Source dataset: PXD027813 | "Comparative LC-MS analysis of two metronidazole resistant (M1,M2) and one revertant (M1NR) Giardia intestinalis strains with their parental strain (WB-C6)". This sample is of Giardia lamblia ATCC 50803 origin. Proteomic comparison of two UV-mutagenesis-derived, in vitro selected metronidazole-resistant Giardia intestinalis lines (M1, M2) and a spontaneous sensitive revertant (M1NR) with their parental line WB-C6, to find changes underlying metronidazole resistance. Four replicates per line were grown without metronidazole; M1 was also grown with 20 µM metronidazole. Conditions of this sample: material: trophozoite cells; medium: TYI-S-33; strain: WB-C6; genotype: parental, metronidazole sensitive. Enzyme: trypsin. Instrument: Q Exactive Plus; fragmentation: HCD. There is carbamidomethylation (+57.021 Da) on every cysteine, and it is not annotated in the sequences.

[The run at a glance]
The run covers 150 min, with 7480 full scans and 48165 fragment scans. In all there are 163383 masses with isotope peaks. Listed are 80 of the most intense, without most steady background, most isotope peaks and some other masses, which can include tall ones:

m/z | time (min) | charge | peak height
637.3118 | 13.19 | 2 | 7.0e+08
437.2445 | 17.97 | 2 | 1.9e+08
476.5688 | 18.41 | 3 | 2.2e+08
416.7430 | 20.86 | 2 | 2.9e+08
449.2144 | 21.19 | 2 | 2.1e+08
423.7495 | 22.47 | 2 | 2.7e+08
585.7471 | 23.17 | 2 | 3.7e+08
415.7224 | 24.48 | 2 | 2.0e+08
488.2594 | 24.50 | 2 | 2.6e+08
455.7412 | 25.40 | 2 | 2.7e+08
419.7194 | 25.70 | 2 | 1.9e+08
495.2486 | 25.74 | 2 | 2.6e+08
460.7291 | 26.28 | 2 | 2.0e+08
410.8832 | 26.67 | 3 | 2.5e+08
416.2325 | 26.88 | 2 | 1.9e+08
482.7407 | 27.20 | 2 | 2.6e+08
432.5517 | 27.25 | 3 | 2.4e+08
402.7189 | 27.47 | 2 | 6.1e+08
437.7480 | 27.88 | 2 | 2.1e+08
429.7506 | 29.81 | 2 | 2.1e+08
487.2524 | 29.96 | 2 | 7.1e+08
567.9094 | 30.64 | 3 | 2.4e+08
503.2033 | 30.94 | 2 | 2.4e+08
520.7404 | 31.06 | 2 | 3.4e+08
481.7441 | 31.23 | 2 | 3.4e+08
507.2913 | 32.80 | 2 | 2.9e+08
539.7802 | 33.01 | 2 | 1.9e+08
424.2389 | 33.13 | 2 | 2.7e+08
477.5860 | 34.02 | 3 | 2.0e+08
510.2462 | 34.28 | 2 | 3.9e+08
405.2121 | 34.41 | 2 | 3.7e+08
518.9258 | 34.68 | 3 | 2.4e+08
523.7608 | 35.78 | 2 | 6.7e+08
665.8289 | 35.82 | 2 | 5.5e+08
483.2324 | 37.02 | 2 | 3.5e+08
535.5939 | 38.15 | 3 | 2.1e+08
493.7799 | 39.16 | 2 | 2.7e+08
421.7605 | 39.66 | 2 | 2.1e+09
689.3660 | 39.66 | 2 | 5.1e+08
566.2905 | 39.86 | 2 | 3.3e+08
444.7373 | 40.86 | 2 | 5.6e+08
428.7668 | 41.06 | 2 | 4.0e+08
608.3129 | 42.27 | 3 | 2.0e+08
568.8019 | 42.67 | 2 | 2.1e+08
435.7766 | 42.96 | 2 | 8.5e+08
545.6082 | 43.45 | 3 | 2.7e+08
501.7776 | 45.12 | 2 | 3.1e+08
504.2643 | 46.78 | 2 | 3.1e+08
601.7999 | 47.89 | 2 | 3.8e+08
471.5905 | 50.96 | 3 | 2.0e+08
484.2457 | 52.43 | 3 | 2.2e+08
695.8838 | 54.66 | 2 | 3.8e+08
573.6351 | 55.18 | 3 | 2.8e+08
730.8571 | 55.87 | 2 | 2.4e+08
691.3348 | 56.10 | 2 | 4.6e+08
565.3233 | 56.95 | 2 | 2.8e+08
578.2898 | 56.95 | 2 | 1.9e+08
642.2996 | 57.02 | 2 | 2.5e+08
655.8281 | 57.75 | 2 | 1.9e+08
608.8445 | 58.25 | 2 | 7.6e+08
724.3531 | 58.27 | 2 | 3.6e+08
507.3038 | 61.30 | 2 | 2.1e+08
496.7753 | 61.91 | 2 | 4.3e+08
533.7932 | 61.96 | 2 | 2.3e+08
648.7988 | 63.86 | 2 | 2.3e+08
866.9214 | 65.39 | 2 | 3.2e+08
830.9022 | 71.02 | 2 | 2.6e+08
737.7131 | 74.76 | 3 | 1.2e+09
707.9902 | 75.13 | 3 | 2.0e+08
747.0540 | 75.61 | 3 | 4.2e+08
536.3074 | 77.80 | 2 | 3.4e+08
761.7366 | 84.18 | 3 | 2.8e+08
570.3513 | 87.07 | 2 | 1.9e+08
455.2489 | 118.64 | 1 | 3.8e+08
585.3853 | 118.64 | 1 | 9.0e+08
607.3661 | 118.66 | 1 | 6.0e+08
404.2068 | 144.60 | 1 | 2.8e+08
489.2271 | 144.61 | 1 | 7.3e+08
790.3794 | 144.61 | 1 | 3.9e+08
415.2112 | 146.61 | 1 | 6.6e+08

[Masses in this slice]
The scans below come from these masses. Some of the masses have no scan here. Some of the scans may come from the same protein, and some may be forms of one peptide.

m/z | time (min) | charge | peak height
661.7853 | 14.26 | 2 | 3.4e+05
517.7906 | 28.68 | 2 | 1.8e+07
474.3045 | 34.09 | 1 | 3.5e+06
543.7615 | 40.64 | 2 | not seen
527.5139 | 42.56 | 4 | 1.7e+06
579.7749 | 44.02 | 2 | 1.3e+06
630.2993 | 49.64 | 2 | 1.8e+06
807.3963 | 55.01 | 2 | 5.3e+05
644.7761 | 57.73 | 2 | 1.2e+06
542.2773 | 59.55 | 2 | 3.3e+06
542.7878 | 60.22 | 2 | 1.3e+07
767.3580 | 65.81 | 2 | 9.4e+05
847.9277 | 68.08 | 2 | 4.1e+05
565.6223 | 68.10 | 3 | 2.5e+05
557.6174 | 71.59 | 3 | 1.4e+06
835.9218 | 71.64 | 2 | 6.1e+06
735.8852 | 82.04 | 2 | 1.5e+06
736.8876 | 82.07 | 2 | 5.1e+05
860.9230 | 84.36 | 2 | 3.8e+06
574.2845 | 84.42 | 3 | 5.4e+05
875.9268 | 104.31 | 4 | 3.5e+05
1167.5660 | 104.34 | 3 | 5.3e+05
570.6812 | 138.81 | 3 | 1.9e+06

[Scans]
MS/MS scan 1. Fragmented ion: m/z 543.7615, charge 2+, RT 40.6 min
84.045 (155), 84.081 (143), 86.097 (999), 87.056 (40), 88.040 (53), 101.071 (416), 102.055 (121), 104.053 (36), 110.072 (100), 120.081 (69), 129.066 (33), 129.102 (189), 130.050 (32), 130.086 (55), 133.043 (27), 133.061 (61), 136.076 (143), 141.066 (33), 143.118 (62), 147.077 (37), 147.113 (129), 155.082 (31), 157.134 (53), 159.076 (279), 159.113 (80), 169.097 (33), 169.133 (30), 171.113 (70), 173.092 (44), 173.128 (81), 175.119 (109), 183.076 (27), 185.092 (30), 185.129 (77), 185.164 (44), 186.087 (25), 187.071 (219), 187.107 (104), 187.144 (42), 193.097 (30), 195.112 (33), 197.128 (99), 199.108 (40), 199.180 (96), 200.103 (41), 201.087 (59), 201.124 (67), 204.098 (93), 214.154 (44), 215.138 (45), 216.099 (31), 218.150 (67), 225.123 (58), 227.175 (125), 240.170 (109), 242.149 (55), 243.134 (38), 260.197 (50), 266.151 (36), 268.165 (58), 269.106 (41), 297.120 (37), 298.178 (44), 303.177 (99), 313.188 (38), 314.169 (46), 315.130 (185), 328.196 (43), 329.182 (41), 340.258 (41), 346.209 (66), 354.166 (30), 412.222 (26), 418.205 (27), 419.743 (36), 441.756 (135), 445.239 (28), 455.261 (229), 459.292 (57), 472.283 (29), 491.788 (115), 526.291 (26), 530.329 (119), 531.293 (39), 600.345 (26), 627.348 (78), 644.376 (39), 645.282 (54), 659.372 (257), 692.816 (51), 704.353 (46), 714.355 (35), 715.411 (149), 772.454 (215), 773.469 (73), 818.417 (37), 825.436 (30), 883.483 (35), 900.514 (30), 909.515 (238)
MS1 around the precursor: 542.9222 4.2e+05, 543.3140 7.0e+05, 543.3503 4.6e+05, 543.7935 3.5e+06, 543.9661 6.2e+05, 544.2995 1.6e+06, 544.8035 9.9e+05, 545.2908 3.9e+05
Matched peaks: none made
Likeliest peptide: no confident match

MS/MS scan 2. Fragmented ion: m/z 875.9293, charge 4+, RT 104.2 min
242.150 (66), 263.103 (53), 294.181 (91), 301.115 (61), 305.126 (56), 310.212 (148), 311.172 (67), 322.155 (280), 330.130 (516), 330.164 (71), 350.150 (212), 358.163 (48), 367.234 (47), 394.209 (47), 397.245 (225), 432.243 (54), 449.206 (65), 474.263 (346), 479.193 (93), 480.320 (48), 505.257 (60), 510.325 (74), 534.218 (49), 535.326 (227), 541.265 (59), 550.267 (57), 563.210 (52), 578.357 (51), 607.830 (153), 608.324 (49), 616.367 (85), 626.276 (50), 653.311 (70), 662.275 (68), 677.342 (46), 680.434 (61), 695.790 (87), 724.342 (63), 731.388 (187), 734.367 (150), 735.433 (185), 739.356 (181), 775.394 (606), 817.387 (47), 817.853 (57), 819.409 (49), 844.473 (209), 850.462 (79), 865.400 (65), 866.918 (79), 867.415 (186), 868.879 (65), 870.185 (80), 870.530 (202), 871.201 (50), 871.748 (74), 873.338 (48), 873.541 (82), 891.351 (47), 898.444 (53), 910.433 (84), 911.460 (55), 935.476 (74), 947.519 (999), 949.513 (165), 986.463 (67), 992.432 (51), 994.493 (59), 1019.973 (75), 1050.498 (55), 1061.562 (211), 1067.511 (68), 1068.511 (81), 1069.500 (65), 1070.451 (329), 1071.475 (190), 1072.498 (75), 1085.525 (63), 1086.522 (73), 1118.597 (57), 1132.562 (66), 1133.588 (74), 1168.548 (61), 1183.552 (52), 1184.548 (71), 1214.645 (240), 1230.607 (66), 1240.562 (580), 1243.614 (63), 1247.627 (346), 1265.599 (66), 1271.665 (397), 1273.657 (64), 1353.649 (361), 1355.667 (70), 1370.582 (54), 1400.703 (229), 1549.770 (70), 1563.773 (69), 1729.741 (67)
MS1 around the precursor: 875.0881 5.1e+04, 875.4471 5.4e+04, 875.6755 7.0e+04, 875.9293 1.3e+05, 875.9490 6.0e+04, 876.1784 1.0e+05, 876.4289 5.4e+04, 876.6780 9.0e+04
Matched peaks: y2 at 294.18 | y4 at 535.33 | y6 at 735.43 | y7 at 850.46 | y8 at 947.52 | y8++ at 474.26 | y9 at 1061.56 | y11 at 1247.63 | y13++ at 731.39 | b3 at 330.13 | b5 at 534.22 | b6 at 662.28 | b9 at 891.35 | b20++ at 1019.97 | b23++ at 1184.55 | y11-NH3 at 1230.61 | b9-H2O at 873.34 | int. GQD at 301.12 | int. PVN at 311.17 | int. TID at 330.16
Likeliest peptide: DVDFGQDGGVLNGSMHVPVNTIDANPDTVLQFK at M+1
P(correct): 85%
Source protein: Rhodanese-like protein (GL50803_006752, A0A644F3A6)

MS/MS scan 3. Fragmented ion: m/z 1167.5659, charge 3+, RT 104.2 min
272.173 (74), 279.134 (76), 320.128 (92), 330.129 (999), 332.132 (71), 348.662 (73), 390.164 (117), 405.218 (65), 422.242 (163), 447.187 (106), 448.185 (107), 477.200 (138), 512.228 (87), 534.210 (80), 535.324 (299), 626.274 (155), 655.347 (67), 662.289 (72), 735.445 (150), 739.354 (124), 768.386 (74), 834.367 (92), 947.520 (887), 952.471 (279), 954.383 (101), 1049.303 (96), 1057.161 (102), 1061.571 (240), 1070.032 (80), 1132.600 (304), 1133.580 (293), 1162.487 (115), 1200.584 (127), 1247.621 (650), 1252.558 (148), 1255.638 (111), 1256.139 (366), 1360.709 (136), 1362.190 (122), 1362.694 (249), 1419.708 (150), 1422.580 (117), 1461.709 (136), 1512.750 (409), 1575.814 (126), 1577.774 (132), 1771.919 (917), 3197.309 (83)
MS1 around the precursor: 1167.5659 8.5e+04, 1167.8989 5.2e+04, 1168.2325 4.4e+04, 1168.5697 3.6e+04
Matched peaks: y3 at 422.24 | y4 at 535.32 | y6 at 735.45 | y8 at 947.52 | y9 at 1061.57 | y10 at 1132.60 | y11 at 1247.62 | y12 at 1360.71 | y14 at 1575.81 | y16 at 1771.92 | y19++ at 1070.03 | y23++ at 1255.64 | y26++ at 1362.19 | y27++ at 1419.71 | b3 at 330.13 | b4 at 477.20 | b5 at 534.21 | b6 at 662.29 | y3-NH3 at 405.22 | y21-NH3++ at 1133.58 | int. DFGQ at 448.19 | y23++ 13C at 1256.14 | y26++ 13C at 1362.69
Likeliest peptide: DVDFGQDGGVLNGSMHVPVNTIDANPDTVLQFK at M+1
P(correct): 98%
Source protein: Rhodanese-like protein (GL50803_006752, A0A644F3A6)

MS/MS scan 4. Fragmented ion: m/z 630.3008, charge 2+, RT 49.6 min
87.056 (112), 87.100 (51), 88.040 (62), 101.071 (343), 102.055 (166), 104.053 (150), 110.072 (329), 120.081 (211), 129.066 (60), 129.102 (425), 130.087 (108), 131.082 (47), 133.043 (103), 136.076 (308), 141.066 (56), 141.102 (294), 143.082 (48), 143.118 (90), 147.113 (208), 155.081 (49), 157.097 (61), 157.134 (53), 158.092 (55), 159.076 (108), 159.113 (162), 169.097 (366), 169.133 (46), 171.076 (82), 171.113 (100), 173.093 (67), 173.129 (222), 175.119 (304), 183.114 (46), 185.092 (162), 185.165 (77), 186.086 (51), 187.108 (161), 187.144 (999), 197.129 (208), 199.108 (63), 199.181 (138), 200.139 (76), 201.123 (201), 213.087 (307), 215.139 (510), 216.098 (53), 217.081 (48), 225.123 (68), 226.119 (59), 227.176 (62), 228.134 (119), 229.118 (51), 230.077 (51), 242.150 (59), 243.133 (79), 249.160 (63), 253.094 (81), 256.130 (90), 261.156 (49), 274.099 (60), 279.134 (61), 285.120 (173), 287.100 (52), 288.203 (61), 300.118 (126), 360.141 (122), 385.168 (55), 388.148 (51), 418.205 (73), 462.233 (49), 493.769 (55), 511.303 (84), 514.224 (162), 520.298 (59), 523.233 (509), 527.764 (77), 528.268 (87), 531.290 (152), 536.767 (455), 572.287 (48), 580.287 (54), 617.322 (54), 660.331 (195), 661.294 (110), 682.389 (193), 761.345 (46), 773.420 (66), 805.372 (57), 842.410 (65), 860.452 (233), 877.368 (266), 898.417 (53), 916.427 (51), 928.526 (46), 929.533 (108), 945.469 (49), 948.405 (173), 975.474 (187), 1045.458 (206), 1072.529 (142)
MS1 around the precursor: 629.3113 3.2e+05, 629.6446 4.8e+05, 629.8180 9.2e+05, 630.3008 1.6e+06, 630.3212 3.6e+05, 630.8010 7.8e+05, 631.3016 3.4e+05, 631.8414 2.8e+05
Matched peaks: y2 at 285.12 | y4 at 514.22 | y5 at 661.29 | y7 at 877.37 | y8 at 948.41 | y9 at 1045.46 | y9++ at 523.23 | b2 at 215.14 | b9 at 975.47 | b2-H2O at 197.13 | a2 at 187.14 | int. PAS at 256.13 | imm(Q) at 101.07 | imm(E) at 102.06 | imm(H) at 110.07 | imm(F) at 120.08
Likeliest peptide: TLPASEFTQHE
P(correct): 99%
Source protein: Rhodanese-like protein (GL50803_006752, A0A644F3A6)

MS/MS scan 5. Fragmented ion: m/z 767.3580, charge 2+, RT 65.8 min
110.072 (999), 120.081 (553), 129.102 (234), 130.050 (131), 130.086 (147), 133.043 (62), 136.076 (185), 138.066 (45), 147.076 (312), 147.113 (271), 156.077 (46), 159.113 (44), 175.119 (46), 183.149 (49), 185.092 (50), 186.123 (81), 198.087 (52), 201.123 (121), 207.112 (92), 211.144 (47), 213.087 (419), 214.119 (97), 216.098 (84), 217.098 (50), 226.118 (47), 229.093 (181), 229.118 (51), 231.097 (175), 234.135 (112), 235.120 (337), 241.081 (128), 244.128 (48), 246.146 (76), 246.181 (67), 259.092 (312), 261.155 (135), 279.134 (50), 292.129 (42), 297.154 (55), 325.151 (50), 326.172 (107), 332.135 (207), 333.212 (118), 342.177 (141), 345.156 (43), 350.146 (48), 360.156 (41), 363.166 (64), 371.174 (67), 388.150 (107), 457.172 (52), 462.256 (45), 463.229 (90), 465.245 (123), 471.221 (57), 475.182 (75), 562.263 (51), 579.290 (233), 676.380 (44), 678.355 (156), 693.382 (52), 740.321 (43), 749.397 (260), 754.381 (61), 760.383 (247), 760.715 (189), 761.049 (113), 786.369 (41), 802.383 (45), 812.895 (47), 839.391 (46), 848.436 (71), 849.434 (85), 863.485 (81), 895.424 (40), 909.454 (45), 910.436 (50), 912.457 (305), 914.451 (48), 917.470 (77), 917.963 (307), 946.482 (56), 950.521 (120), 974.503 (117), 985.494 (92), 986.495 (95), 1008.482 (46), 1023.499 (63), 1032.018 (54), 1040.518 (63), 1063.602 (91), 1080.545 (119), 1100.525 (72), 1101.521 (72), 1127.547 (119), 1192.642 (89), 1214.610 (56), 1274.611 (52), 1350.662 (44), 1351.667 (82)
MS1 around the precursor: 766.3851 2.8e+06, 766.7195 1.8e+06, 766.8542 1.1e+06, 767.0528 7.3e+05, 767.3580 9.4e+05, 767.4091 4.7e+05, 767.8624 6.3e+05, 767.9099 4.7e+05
Matched peaks: y1 at 147.11 | y2 at 261.16 | y4 at 465.25 | y5 at 579.29 | y6 at 678.36 | y7 at 749.40 | y8 at 912.46 | y9 at 1040.52 | y10 at 1127.55 | y11 at 1274.61 | b2 at 259.09 | y1-H2O at 129.10 | y1-NH3 at 130.09 | y2-NH3 at 244.13 | y5-NH3 at 562.26 | y8-NH3 at 895.42 | y9-NH3 at 1023.50 | b2-H2O at 241.08 | b3-H2O at 388.15 | b4-H2O at 475.18 | a2 at 231.10 | int. AVNG at 342.18 | int. FSQ-H2O at 345.16 | int. FSQ at 363.17 | imm(F) at 120.08 | imm(Y) at 136.08
Likeliest peptide: EEFSQYAVNGFNK at M+1
P(correct): 99%
Source protein: Uncharacterized protein (GL50803_0014481, A8BES6)

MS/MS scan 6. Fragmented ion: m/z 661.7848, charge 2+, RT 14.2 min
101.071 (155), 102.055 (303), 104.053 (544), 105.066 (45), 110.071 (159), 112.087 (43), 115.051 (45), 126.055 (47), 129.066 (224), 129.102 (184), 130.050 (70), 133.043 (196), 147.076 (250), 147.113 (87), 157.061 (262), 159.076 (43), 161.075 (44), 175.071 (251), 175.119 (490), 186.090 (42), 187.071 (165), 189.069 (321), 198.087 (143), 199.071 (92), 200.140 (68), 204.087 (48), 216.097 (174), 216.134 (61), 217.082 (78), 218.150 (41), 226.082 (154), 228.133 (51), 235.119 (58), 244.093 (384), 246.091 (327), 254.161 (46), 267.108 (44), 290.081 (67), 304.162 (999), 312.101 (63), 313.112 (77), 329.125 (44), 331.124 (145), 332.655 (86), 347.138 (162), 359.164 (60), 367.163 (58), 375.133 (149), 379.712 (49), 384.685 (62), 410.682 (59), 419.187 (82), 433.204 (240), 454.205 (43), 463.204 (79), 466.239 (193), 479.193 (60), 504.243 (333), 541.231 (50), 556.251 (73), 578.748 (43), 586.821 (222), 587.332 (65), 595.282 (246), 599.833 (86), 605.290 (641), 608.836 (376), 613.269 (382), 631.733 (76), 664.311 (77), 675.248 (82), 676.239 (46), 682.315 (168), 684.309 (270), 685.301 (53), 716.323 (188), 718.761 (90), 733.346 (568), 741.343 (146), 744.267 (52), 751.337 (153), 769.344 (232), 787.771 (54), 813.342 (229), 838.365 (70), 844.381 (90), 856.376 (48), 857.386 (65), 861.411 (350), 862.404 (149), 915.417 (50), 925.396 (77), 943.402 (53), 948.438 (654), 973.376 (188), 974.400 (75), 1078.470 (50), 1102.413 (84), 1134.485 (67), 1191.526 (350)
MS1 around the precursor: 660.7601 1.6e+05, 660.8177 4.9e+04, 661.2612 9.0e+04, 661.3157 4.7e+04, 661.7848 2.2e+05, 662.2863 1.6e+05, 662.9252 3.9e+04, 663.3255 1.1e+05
Matched peaks: y1 at 175.12 | y2 at 304.16 | y3 at 433.20 | y4 at 504.24 | y5 at 605.29 | y6 at 733.35 | y7 at 861.41 | y8 at 948.44 | y11 at 1191.53 | b2 at 189.07 | b3 at 246.09 | b4 at 375.13 | y6-NH3 at 716.32 | y7-NH3 at 844.38 | a2 at 161.08 | a4 at 347.14 | int. GGE-H2O at 226.08 | int. GGE at 244.09 | int. GGES at 331.12 | imm(Q) at 101.07 | imm(E) at 102.06 | imm(M) at 104.05 | imm(R-NH3) at 112.09
Likeliest peptide: MGGESQQTAEER
P(correct): 99%
Source protein: Nucleolar protein 12 (GL50803_006340, A0A644F2Q0)
Likely interfering peptide: RPPDESSSSSSSSSCECEAGHDER (4+, m/z 660.76): b2 at 254.16 | y3 at 419.19 | b4 at 466.24 | y4 at 556.25 | b5 at 595.28 | y5 at 613.27 | b6 at 682.32 | y6 at 684.31 | b7 at 769.34 | b8 at 856.38 | y8 at 973.38

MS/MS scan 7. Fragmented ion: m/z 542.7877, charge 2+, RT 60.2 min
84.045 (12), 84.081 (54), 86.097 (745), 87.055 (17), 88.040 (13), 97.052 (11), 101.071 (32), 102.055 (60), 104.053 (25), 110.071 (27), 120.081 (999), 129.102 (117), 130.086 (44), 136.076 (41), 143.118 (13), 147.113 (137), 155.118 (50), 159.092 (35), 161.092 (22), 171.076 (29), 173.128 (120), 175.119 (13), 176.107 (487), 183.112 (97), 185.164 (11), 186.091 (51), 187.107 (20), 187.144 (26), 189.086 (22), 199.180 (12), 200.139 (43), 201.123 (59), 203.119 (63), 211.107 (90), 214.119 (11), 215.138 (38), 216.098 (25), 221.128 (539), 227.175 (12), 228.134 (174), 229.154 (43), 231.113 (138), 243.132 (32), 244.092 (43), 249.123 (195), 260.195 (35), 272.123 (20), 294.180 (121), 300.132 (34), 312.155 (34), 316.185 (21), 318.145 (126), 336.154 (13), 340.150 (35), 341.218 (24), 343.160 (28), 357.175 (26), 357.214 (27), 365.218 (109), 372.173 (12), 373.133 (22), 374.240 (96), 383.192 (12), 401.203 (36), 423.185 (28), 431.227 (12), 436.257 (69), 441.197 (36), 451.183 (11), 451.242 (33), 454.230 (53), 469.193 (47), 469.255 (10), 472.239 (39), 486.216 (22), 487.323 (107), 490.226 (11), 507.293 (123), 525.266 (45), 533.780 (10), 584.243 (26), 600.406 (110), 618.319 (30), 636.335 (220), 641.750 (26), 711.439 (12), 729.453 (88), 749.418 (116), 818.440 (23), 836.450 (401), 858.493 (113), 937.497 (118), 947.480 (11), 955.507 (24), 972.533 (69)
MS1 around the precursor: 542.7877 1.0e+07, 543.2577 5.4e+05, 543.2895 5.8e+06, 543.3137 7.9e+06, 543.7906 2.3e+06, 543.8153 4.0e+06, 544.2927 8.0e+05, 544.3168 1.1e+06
Matched peaks: y1 at 147.11 | y2 at 294.18 | y3 at 365.22 | y4 at 436.26 | y5 at 507.29 | y6 at 636.34 | y7 at 749.42 | y8 at 836.45 | y9 at 937.50 | y9++ at 469.26 | b2 at 249.12 | b3 at 336.15 | y1-H2O at 129.10 | y1-NH3 at 130.09 | y6-H2O at 618.32 | y8-H2O at 818.44 | b2-H2O at 231.11 | b3-H2O at 318.15 | b4-H2O at 431.23 | a2 at 221.13 | precursor-H2O++ at 533.78 | int. TS-CO at 161.09 | int. TS-H2O at 171.08 | int. SI-CO at 173.13 | int. SI-H2O at 183.11 | int. TS at 189.09 | int. SI at 201.12 | int. AAA at 214.12 | int. IE-CO at 215.14 | int. IE at 243.13 | int. EAA at 272.12 | int. EAAA at 343.16 | int. SIEA at 401.20 | imm(E-H2O) at 84.05 | imm(K-NH3) at 84.08 | imm(L/I) at 86.10 | imm(E) at 102.06 | imm(F) at 120.08
Likeliest peptide: FTSIEAAAFK
P(correct): 99%
Source protein: Rhodanese-like protein (GL50803_006752, A0A644F3A6)
Likely interfering peptide: LNEEIINLK (2+, m/z 543.31): b2 at 228.13 | y2 at 260.20 | b3 at 357.18 | y3 at 374.24 | b4 at 486.22 | y4 at 487.32 | y5 at 600.41 | y6 at 729.45 | y7 at 858.49 | y8 at 972.53

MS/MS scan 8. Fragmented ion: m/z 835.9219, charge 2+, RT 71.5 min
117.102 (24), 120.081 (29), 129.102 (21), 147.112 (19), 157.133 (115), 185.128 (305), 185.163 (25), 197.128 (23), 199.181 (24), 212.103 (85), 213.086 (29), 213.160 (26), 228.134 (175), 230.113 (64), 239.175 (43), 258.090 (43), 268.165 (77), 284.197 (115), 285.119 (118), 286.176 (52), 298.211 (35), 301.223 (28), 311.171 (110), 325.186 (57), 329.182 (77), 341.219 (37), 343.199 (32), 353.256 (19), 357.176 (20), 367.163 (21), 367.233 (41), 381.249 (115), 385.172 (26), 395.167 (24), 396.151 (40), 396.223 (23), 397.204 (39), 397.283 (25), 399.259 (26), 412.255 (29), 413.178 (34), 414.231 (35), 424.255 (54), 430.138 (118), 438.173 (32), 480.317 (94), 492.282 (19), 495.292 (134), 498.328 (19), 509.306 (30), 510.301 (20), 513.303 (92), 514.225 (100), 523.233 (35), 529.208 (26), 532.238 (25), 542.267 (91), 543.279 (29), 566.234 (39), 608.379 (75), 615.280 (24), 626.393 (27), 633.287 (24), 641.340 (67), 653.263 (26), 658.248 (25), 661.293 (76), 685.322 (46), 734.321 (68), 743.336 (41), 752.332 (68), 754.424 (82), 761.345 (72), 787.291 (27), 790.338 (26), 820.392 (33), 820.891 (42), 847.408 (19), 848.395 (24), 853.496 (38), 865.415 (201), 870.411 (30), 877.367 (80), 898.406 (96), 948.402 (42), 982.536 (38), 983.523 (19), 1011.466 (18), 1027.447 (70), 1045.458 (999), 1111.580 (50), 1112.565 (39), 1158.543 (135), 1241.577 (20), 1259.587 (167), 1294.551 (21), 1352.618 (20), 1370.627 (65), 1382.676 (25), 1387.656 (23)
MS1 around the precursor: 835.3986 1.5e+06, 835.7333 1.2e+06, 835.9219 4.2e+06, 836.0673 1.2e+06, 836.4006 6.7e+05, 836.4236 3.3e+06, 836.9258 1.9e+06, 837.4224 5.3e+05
Compared with scan 4, this peptide measures about 411.24 Da heavier. Shared peaks include scan 4's y2, y4, y5, y7, y8, y9 and y9++. Shifted by that mass: that scan's b2 to 626.39 (b6 here).
Matched peaks: y2 at 285.12 | y3 at 413.18 | y4 at 514.23 | y5 at 661.29 | y6 at 790.34 | y7 at 877.37 | y8 at 948.40 | y9 at 1045.46 | y9++ at 523.23 | y10 at 1158.54 | y11 at 1259.59 | y12 at 1387.66 | b2 at 185.13 | b3 at 284.20 | b4 at 412.26 | b5 at 513.30 | b6 at 626.39 | y3-H2O at 395.17 | y3-NH3 at 396.15 | y9-H2O at 1027.45 | y11-H2O at 1241.58 | y12-NH3 at 1370.63 | y12-H2O++ at 685.32 | b5-H2O at 495.29 | b6-H2O at 608.38 | a2 at 157.13 | int. LV-CO at 185.16 | int. QT-H2O at 212.10 | int. LV at 213.16 | int. VQ at 228.13 | int. QT at 230.11 | int. VQT-H2O at 311.17 | int. QTL-H2O at 325.19 | int. VQT at 329.18 | int. LVQ at 341.22 | int. QTL at 343.20 | int. PASE at 385.17 | int. PASEF at 532.24 | int. PASEFT at 633.29 | imm(F) at 120.08
Likeliest peptide: ALVQTLPASEFTQHE
P(correct): 99%
Source protein: Rhodanese-like protein (GL50803_006752, A0A644F3A6)

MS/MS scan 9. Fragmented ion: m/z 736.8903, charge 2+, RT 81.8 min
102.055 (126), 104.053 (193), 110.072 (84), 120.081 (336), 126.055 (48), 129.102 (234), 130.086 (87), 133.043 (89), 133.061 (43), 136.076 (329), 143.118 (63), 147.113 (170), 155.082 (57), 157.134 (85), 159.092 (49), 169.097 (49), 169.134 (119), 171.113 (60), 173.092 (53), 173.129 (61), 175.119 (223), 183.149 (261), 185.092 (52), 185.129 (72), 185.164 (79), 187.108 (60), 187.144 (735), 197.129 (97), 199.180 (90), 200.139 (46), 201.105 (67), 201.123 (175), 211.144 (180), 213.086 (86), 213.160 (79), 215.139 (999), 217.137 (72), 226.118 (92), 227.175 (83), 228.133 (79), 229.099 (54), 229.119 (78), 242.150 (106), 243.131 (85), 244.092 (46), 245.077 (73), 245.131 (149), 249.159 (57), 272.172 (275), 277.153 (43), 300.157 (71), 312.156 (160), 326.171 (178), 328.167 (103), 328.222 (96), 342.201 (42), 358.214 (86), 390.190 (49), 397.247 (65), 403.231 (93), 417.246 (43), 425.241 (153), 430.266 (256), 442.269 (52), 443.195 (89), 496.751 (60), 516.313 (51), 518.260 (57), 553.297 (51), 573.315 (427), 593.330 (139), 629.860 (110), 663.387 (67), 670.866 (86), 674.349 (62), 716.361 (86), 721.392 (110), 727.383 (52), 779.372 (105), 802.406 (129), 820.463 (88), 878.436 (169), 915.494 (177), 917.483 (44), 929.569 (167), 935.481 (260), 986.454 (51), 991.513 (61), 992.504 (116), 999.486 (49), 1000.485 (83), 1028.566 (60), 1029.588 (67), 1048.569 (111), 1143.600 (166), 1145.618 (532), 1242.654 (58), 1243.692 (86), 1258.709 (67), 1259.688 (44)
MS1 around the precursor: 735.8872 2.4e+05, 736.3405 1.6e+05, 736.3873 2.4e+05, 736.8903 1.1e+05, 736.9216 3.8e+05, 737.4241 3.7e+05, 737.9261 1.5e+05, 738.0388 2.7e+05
Matched peaks: y1 at 175.12 | y3 at 417.25 | y5 at 674.35 | y6 at 802.41 | y7 at 915.49 | y8 at 1028.57 | y9 at 1143.60 | y10 at 1242.65 | b2 at 229.10 | b3 at 328.17 | b4 at 443.20 | a2 at 201.11 | precursor-NH3++ at 727.38 | imm(E) at 102.06 | imm(M) at 104.05
Likeliest peptide: MPVDILQQEIER at M+2
P(correct): 90%
Source protein: 26S proteasome non-ATPase regulatory subunit 6 (GL50803_004331, A8BYT1)

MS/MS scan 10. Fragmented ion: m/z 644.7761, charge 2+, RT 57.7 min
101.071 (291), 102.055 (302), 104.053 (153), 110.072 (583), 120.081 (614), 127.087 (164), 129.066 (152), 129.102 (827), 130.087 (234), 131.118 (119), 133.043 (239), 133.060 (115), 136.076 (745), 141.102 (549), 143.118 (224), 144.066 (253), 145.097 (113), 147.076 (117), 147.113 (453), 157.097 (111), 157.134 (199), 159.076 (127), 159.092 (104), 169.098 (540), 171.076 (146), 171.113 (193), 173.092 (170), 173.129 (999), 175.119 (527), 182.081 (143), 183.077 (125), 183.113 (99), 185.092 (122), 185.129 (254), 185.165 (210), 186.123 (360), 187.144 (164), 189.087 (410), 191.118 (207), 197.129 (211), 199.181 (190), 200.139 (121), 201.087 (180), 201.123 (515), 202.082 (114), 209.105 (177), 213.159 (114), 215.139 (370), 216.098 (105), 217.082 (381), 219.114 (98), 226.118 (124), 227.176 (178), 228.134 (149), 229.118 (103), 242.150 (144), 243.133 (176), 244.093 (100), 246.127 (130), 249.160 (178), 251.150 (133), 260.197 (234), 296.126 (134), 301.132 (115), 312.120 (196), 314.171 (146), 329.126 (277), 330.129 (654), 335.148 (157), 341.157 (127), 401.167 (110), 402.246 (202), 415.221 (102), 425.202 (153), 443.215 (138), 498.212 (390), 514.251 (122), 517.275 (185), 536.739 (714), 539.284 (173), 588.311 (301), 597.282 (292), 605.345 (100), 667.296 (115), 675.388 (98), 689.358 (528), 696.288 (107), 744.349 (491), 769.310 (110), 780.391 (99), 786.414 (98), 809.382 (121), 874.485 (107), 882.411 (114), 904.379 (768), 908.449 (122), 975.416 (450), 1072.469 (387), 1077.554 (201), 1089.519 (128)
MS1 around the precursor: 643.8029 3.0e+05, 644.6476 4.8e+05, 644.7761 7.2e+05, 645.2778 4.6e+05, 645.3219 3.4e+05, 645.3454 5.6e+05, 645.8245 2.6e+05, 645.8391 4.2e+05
Matched peaks: y1 at 175.12 | y2 at 335.15 | y3 at 498.21 | y4 at 597.28 | y5 at 744.35 | y6 at 904.38 | y7 at 975.42 | y8 at 1072.47 | y8++ at 536.74 | b2 at 217.08 | b3-H2O at 296.13 | a2 at 189.09 | int. PAC at 329.13 | imm(F) at 120.08 | imm(C(cam)) at 133.04 | imm(Y) at 136.08
Likeliest peptide: DTPACFVYCR
P(correct): 99%
Source protein: Rhodanese-like protein (GL50803_006752, A0A644F3A6)

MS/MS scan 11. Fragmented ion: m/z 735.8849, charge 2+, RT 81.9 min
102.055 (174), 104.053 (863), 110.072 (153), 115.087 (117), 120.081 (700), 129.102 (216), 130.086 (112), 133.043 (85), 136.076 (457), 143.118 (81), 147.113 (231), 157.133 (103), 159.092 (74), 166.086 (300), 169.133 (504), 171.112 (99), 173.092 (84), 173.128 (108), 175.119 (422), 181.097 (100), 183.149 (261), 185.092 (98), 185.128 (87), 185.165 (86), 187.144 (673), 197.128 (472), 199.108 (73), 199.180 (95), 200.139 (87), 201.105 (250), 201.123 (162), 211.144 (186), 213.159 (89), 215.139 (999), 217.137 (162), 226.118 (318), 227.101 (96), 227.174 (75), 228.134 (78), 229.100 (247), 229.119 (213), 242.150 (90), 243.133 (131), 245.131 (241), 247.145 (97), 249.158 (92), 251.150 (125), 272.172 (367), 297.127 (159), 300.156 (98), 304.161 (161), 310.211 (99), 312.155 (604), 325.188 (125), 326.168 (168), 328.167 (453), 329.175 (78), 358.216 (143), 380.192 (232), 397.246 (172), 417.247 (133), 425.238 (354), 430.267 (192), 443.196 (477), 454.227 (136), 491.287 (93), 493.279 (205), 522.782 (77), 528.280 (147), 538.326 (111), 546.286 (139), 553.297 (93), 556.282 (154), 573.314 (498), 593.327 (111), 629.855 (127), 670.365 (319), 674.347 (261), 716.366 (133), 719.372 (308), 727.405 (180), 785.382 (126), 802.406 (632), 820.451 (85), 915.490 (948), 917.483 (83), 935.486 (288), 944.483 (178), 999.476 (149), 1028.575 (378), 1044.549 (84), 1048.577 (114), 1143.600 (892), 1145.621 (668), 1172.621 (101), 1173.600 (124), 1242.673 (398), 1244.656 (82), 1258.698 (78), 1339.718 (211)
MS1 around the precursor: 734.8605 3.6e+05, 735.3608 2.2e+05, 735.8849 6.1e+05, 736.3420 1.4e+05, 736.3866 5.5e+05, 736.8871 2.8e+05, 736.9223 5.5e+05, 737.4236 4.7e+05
Matched peaks: y1 at 175.12 | y2 at 304.16 | y3 at 417.25 | y4 at 546.29 | y5 at 674.35 | y6 at 802.41 | y7 at 915.49 | y8 at 1028.58 | y9 at 1143.60 | y10 at 1242.67 | y11 at 1339.72 | y11++ at 670.37 | b2 at 229.10 | b3 at 328.17 | b4 at 443.20 | b5 at 556.28 | y4-H2O at 528.28 | y6-NH3 at 785.38 | a2 at 201.11 | int. PVD at 312.16 | int. PVDI at 425.24 | int. PVDIL at 538.33 | imm(E) at 102.06 | imm(M) at 104.05
Likeliest peptide: MPVDILQQEIER
P(correct): 99%
Source protein: 26S proteasome non-ATPase regulatory subunit 6 (GL50803_004331, A8BYT1)

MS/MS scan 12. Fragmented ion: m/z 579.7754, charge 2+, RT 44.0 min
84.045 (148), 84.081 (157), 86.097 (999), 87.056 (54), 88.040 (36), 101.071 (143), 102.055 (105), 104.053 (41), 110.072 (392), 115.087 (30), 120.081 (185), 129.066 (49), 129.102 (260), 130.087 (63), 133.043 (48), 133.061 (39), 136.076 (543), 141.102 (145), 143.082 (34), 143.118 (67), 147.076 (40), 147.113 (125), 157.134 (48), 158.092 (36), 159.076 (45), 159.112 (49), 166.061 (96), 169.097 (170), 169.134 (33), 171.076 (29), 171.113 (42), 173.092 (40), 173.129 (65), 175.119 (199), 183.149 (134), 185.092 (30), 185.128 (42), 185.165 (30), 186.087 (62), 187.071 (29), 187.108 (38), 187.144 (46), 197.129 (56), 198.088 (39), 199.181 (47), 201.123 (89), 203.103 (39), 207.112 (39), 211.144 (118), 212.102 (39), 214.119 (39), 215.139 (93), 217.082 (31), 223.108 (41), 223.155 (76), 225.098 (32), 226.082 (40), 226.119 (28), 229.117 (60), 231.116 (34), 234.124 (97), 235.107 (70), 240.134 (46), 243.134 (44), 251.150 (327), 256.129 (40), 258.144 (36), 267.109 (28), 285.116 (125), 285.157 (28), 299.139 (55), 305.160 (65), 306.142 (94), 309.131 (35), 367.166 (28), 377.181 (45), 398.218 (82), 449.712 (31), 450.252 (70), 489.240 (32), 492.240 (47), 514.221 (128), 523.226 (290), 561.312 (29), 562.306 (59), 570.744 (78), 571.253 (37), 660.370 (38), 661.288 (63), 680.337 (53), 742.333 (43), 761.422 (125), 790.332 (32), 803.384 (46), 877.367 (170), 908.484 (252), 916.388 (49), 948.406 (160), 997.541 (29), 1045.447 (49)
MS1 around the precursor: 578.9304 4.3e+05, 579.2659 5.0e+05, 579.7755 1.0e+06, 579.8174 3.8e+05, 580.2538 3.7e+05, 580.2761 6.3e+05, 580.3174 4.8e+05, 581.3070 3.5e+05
Relative to scan 4, this peptide measures about 101.05 Da lighter. Recurring here: that scan's y2, y4, y5, y7, y8, y9 and y9++.
Matched peaks: y2 at 285.12 | y4 at 514.22 | y5 at 661.29 | y6 at 790.33 | y7 at 877.37 | y8 at 948.41 | y9 at 1045.45 | y9++ at 523.23 | b2 at 211.14 | y2-H2O at 267.11 | a2 at 183.15 | precursor-NH3++ at 571.25 | int. PAS at 256.13 | int. TQH at 367.17 | int. FTQ at 377.18 | imm(E-H2O) at 84.05 | imm(L/I) at 86.10 | imm(Q) at 101.07 | imm(E) at 102.06 | imm(H) at 110.07 | imm(F) at 120.08
Likeliest peptide: LPASEFTQHE
P(correct): 99%
Source protein: Rhodanese-like protein (GL50803_006752, A0A644F3A6)

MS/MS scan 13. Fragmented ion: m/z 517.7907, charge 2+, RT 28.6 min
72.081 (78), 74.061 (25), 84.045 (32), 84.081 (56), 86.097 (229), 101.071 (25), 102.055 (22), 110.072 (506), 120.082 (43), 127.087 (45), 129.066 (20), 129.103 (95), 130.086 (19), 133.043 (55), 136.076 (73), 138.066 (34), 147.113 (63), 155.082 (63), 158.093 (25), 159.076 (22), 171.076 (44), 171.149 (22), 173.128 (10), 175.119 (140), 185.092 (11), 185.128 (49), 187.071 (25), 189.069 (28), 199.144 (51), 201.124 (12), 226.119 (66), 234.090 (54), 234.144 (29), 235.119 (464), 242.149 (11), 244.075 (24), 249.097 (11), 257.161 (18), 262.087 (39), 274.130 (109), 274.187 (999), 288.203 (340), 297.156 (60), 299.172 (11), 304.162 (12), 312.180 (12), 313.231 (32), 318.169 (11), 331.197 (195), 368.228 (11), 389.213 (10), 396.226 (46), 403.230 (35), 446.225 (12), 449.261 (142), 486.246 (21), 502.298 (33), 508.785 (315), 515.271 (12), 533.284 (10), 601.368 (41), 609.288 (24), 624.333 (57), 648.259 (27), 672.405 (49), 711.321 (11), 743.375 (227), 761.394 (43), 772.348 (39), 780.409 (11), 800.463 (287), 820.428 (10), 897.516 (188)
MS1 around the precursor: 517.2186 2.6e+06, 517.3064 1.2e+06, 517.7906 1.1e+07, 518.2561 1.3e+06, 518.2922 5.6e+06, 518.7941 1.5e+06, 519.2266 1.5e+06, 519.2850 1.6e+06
Matched peaks: y1 at 175.12 | y2 at 274.19 | y3 at 389.21 | y4 at 502.30 | y5 at 601.37 | y6 at 672.41 | y8 at 800.46 | y9 at 897.52 | y9++ at 449.26 | b2 at 235.12 | b6 at 533.28 | b8 at 761.39 | y1-NH3 at 158.09 | y2-NH3 at 257.16 | b3-H2O at 274.13 | b6-H2O at 515.27 | precursor-H2O++ at 508.79 | int. GA-CO at 101.07 | int. PG-CO at 127.09 | int. GA at 129.07 | int. PG at 155.08 | int. PGA at 226.12 | int. AAV at 242.15 | int. PGAA at 297.16 | int. GAAV at 299.17 | int. PGAAV at 396.23 | imm(V) at 72.08 | imm(L/I) at 86.10 | imm(H) at 110.07
Likeliest peptide: HPGAAVIDVR
P(correct): 99%
Source protein: Rhodanese-like protein (GL50803_006752, A0A644F3A6)

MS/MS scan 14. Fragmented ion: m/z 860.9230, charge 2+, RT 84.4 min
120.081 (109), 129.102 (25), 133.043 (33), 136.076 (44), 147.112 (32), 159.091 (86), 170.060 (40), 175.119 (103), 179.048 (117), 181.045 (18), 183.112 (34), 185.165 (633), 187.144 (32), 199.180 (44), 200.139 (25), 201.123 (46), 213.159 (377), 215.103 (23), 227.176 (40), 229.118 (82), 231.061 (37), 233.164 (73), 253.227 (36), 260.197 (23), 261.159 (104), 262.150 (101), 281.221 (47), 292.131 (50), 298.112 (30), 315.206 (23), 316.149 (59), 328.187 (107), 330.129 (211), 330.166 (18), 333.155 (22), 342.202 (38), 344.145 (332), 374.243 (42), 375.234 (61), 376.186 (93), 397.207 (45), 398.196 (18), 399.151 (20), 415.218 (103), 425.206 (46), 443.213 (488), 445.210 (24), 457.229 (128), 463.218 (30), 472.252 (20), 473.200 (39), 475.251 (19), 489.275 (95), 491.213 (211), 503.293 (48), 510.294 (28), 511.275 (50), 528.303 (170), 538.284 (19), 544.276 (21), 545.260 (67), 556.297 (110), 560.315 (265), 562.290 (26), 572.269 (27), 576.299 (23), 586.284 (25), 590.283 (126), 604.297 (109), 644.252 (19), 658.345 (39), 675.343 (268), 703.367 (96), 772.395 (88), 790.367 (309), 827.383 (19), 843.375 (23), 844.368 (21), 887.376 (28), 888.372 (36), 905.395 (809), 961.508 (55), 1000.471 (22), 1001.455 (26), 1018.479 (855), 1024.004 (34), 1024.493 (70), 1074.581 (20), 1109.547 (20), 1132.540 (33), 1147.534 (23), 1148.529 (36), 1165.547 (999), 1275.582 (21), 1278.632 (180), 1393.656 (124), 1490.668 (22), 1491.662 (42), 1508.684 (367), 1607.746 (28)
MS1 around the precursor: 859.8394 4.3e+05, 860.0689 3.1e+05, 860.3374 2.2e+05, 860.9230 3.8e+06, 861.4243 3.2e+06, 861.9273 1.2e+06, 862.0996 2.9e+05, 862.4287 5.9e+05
Matched peaks: y1 at 175.12 | y2 at 262.15 | y3 at 375.23 | y4 at 489.28 | y5 at 560.32 | y6 at 675.34 | y7 at 790.37 | y8 at 905.40 | y9 at 1018.48 | y10 at 1165.55 | y11 at 1278.63 | y12 at 1393.66 | y13 at 1508.68 | y14 at 1607.75 | b2 at 213.16 | b3 at 328.19 | b4 at 443.21 | b5 at 556.30 | b6 at 703.37 | y4-NH3 at 472.25 | y8-H2O at 887.38 | y8-NH3 at 888.37 | y9-H2O at 1000.47 | y9-NH3 at 1001.46 | y10-H2O at 1147.53 | y10-NH3 at 1148.53 | y13-H2O at 1490.67 | y13-NH3 at 1491.66 | b4-H2O at 425.21 | b5-H2O at 538.28 | a2 at 185.17 | a4 at 415.22 | a5 at 528.30 | int. LS-H2O at 183.11 | int. LS at 201.12 | int. VD at 215.10 | int. DL at 229.12 | int. DD at 231.06 | int. LF-CO at 233.16 | int. LF at 261.16 | int. VDD at 330.13 | int. DDL at 344.15 | int. LFI at 374.24 | int. DLF at 376.19 | int. DDLF at 491.21 | imm(F) at 120.08
Likeliest peptide: IVDDLFIDDDANLSR
P(correct): 99%
Source protein: Uncharacterized protein (GL50803_0014481, A8BES6)

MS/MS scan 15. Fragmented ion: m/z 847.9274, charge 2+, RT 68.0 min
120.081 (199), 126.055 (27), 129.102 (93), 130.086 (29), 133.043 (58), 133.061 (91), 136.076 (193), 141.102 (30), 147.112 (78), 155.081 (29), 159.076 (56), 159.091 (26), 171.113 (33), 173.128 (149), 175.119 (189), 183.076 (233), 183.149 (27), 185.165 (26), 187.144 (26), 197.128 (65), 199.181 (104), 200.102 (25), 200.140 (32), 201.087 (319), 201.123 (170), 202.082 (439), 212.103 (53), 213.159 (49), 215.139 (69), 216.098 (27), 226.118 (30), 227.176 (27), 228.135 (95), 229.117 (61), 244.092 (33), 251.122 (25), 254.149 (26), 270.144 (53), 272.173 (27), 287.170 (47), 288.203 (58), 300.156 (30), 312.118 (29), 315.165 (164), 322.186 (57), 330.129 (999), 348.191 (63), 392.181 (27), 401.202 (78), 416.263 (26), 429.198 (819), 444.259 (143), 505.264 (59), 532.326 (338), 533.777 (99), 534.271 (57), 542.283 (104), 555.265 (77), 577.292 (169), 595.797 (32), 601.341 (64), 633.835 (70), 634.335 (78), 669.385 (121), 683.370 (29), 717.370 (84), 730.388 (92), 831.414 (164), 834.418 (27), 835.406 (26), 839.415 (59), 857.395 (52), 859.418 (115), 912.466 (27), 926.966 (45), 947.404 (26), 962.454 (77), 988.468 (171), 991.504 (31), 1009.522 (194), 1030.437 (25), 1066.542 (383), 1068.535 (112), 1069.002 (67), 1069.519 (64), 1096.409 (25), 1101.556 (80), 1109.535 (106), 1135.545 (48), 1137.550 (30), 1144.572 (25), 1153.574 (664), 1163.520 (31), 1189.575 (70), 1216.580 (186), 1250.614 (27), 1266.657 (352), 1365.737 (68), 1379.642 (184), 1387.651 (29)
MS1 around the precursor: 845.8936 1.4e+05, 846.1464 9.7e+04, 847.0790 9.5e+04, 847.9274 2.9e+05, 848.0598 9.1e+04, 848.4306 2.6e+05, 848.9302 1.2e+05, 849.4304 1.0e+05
Matched peaks: y1 at 175.12 | y2 at 322.19 | y4 at 532.33 | y5 at 669.39 | y7 at 912.47 | y8 at 1009.52 | y8++ at 505.26 | y9 at 1066.54 | y9++ at 533.78 | y10 at 1153.57 | y10++ at 577.29 | y11 at 1266.66 | y11++ at 633.84 | y12 at 1365.74 | y12++ at 683.37 | b2 at 201.09 | b3 at 330.13 | b4 at 429.20 | b5 at 542.28 | b11 at 1163.52 | y8-H2O at 991.50 | b2-H2O at 183.08 | b3-H2O at 312.12 | a4 at 401.20 | a11 at 1135.55 | precursor-NH3++ at 839.42 | int. GP at 155.08 | int. IS-CO at 173.13 | int. VI-CO at 185.17 | int. IS at 201.12 | int. PN at 212.10 | int. VI at 213.16 | int. NE-CO at 216.10 | int. EV at 229.12 | int. NE at 244.09 | int. AEV at 300.16 | imm(F) at 120.08 | y11++ 13C at 634.34
Likeliest peptide: (+42.01)-SAEVISGPNEHPIFR
P(correct): 99%
Source protein: Sec1 family protein (GL50803_0016773, A0A644F5L0)
Likely interfering peptide: SNIYDLEEENAQLR (2+, m/z 847.41): b2 at 202.08 | y2 at 288.20 | b3 at 315.17 | y3 at 416.26 | y5 at 601.34 | y6 at 730.39 | y8 at 988.47 | y9 at 1101.56 | y10 at 1216.58 | y11 at 1379.64

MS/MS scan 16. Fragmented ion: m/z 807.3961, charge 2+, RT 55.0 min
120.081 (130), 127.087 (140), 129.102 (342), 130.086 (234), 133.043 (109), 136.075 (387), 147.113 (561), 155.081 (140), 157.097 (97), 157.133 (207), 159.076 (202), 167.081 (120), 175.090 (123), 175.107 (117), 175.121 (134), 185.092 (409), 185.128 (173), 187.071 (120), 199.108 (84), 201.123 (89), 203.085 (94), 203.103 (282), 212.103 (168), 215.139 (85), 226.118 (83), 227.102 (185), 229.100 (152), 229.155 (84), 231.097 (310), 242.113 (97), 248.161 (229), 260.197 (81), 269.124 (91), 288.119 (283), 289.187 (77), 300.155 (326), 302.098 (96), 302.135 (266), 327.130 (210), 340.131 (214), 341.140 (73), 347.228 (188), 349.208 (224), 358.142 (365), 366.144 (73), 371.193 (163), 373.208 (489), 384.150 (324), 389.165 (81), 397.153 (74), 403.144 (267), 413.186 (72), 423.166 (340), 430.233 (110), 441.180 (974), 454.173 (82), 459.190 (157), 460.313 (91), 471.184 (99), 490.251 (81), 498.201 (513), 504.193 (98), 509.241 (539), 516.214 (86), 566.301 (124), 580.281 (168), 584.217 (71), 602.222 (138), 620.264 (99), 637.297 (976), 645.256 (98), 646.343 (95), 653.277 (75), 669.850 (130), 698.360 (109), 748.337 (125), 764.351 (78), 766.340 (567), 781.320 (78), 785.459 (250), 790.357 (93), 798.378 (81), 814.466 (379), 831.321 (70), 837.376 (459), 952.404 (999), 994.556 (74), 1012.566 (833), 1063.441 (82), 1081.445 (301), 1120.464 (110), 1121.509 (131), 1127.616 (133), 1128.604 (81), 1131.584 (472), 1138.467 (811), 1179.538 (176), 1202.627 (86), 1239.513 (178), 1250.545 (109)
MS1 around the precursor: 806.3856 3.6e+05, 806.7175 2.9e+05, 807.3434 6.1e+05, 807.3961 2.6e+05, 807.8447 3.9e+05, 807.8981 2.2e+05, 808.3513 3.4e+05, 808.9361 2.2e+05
Matched peaks: y1 at 147.11 | y2 at 260.20 | y3 at 347.23 | y4 at 460.31 | y7 at 814.47 | y9 at 1012.57 | y12++ at 669.85 | y13++ at 698.36 | b6 at 602.22 | y1-H2O at 129.10 | y1-NH3 at 130.09 | y9-H2O at 994.56 | b6-H2O at 584.22 | b12-NH3 at 1250.55
Likeliest peptide: MSGPNDPTPEQISLK
P(correct): 90%
Source protein: Nucleotide-binding protein 35 (GL50803_0015324, A0A644F0Z2)

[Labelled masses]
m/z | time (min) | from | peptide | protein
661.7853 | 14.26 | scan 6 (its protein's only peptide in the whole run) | MGGESQQTAEER | Nucleolar protein 12 (A0A644F2Q0) (rests on one peptide)
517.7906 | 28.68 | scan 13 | HPGAAVIDVR | Rhodanese-like protein (A0A644F3A6)
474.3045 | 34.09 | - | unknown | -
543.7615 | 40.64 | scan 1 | unknown | -
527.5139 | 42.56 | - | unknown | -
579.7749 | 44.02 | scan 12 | LPASEFTQHE | Rhodanese-like protein (A0A644F3A6)
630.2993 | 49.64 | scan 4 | TLPASEFTQHE | Rhodanese-like protein (A0A644F3A6)
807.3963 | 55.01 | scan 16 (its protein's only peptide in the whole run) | MSGPNDPTPEQISLK | Nucleotide-binding protein 35 (A0A644F0Z2) (rests on one peptide)
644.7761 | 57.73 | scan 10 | DTPACFVYCR | Rhodanese-like protein (A0A644F3A6)
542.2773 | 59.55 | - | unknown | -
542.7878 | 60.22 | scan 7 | FTSIEAAAFK | Rhodanese-like protein (A0A644F3A6)
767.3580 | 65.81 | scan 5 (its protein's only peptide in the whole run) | EEFSQYAVNGFNK at M+1 | Uncharacterized protein (A8BES6) (rests on one peptide)
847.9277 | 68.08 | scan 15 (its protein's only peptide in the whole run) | (+42.01)-SAEVISGPNEHPIFR | Sec1 family protein (A0A644F5L0) (rests on one peptide)
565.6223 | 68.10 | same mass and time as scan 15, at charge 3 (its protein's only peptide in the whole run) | (+42.01)-SAEVISGPNEHPIFR | Sec1 family protein (A0A644F5L0) (rests on one peptide)
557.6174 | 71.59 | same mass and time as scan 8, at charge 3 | ALVQTLPASEFTQHE | Rhodanese-like protein (A0A644F3A6)
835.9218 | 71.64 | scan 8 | ALVQTLPASEFTQHE | Rhodanese-like protein (A0A644F3A6)
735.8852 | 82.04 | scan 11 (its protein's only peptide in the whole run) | MPVDILQQEIER | 26S proteasome non-ATPase regulatory subunit 6 (A8BYT1) (rests on one peptide)
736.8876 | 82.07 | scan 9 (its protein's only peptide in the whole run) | MPVDILQQEIER at M+2 | 26S proteasome non-ATPase regulatory subunit 6 (A8BYT1) (rests on one peptide)
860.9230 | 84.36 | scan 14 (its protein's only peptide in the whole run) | IVDDLFIDDDANLSR | Uncharacterized protein (A8BES6) (rests on one peptide)
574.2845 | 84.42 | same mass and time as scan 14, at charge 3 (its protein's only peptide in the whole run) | IVDDLFIDDDANLSR | Uncharacterized protein (A8BES6) (rests on one peptide)
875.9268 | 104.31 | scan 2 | DVDFGQDGGVLNGSMHVPVNTIDANPDTVLQFK at M+1 | Rhodanese-like protein (A0A644F3A6)
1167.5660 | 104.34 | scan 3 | DVDFGQDGGVLNGSMHVPVNTIDANPDTVLQFK at M+1 | Rhodanese-like protein (A0A644F3A6)
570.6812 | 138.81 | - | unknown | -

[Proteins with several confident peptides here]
- Scans 2, 3, 4, 7, 8, 10, 12 and 13: 7 peptides of Rhodanese-like protein (GL50803_006752, A0A644F3A6). These scans cover residues 7-16, 22-74 and 105-119 of its 119 residues.
- Scans 5 and 14: 2 peptides of Uncharacterized protein (GL50803_0014481, A8BES6). These scans cover residues 97-124 of its 134 residues.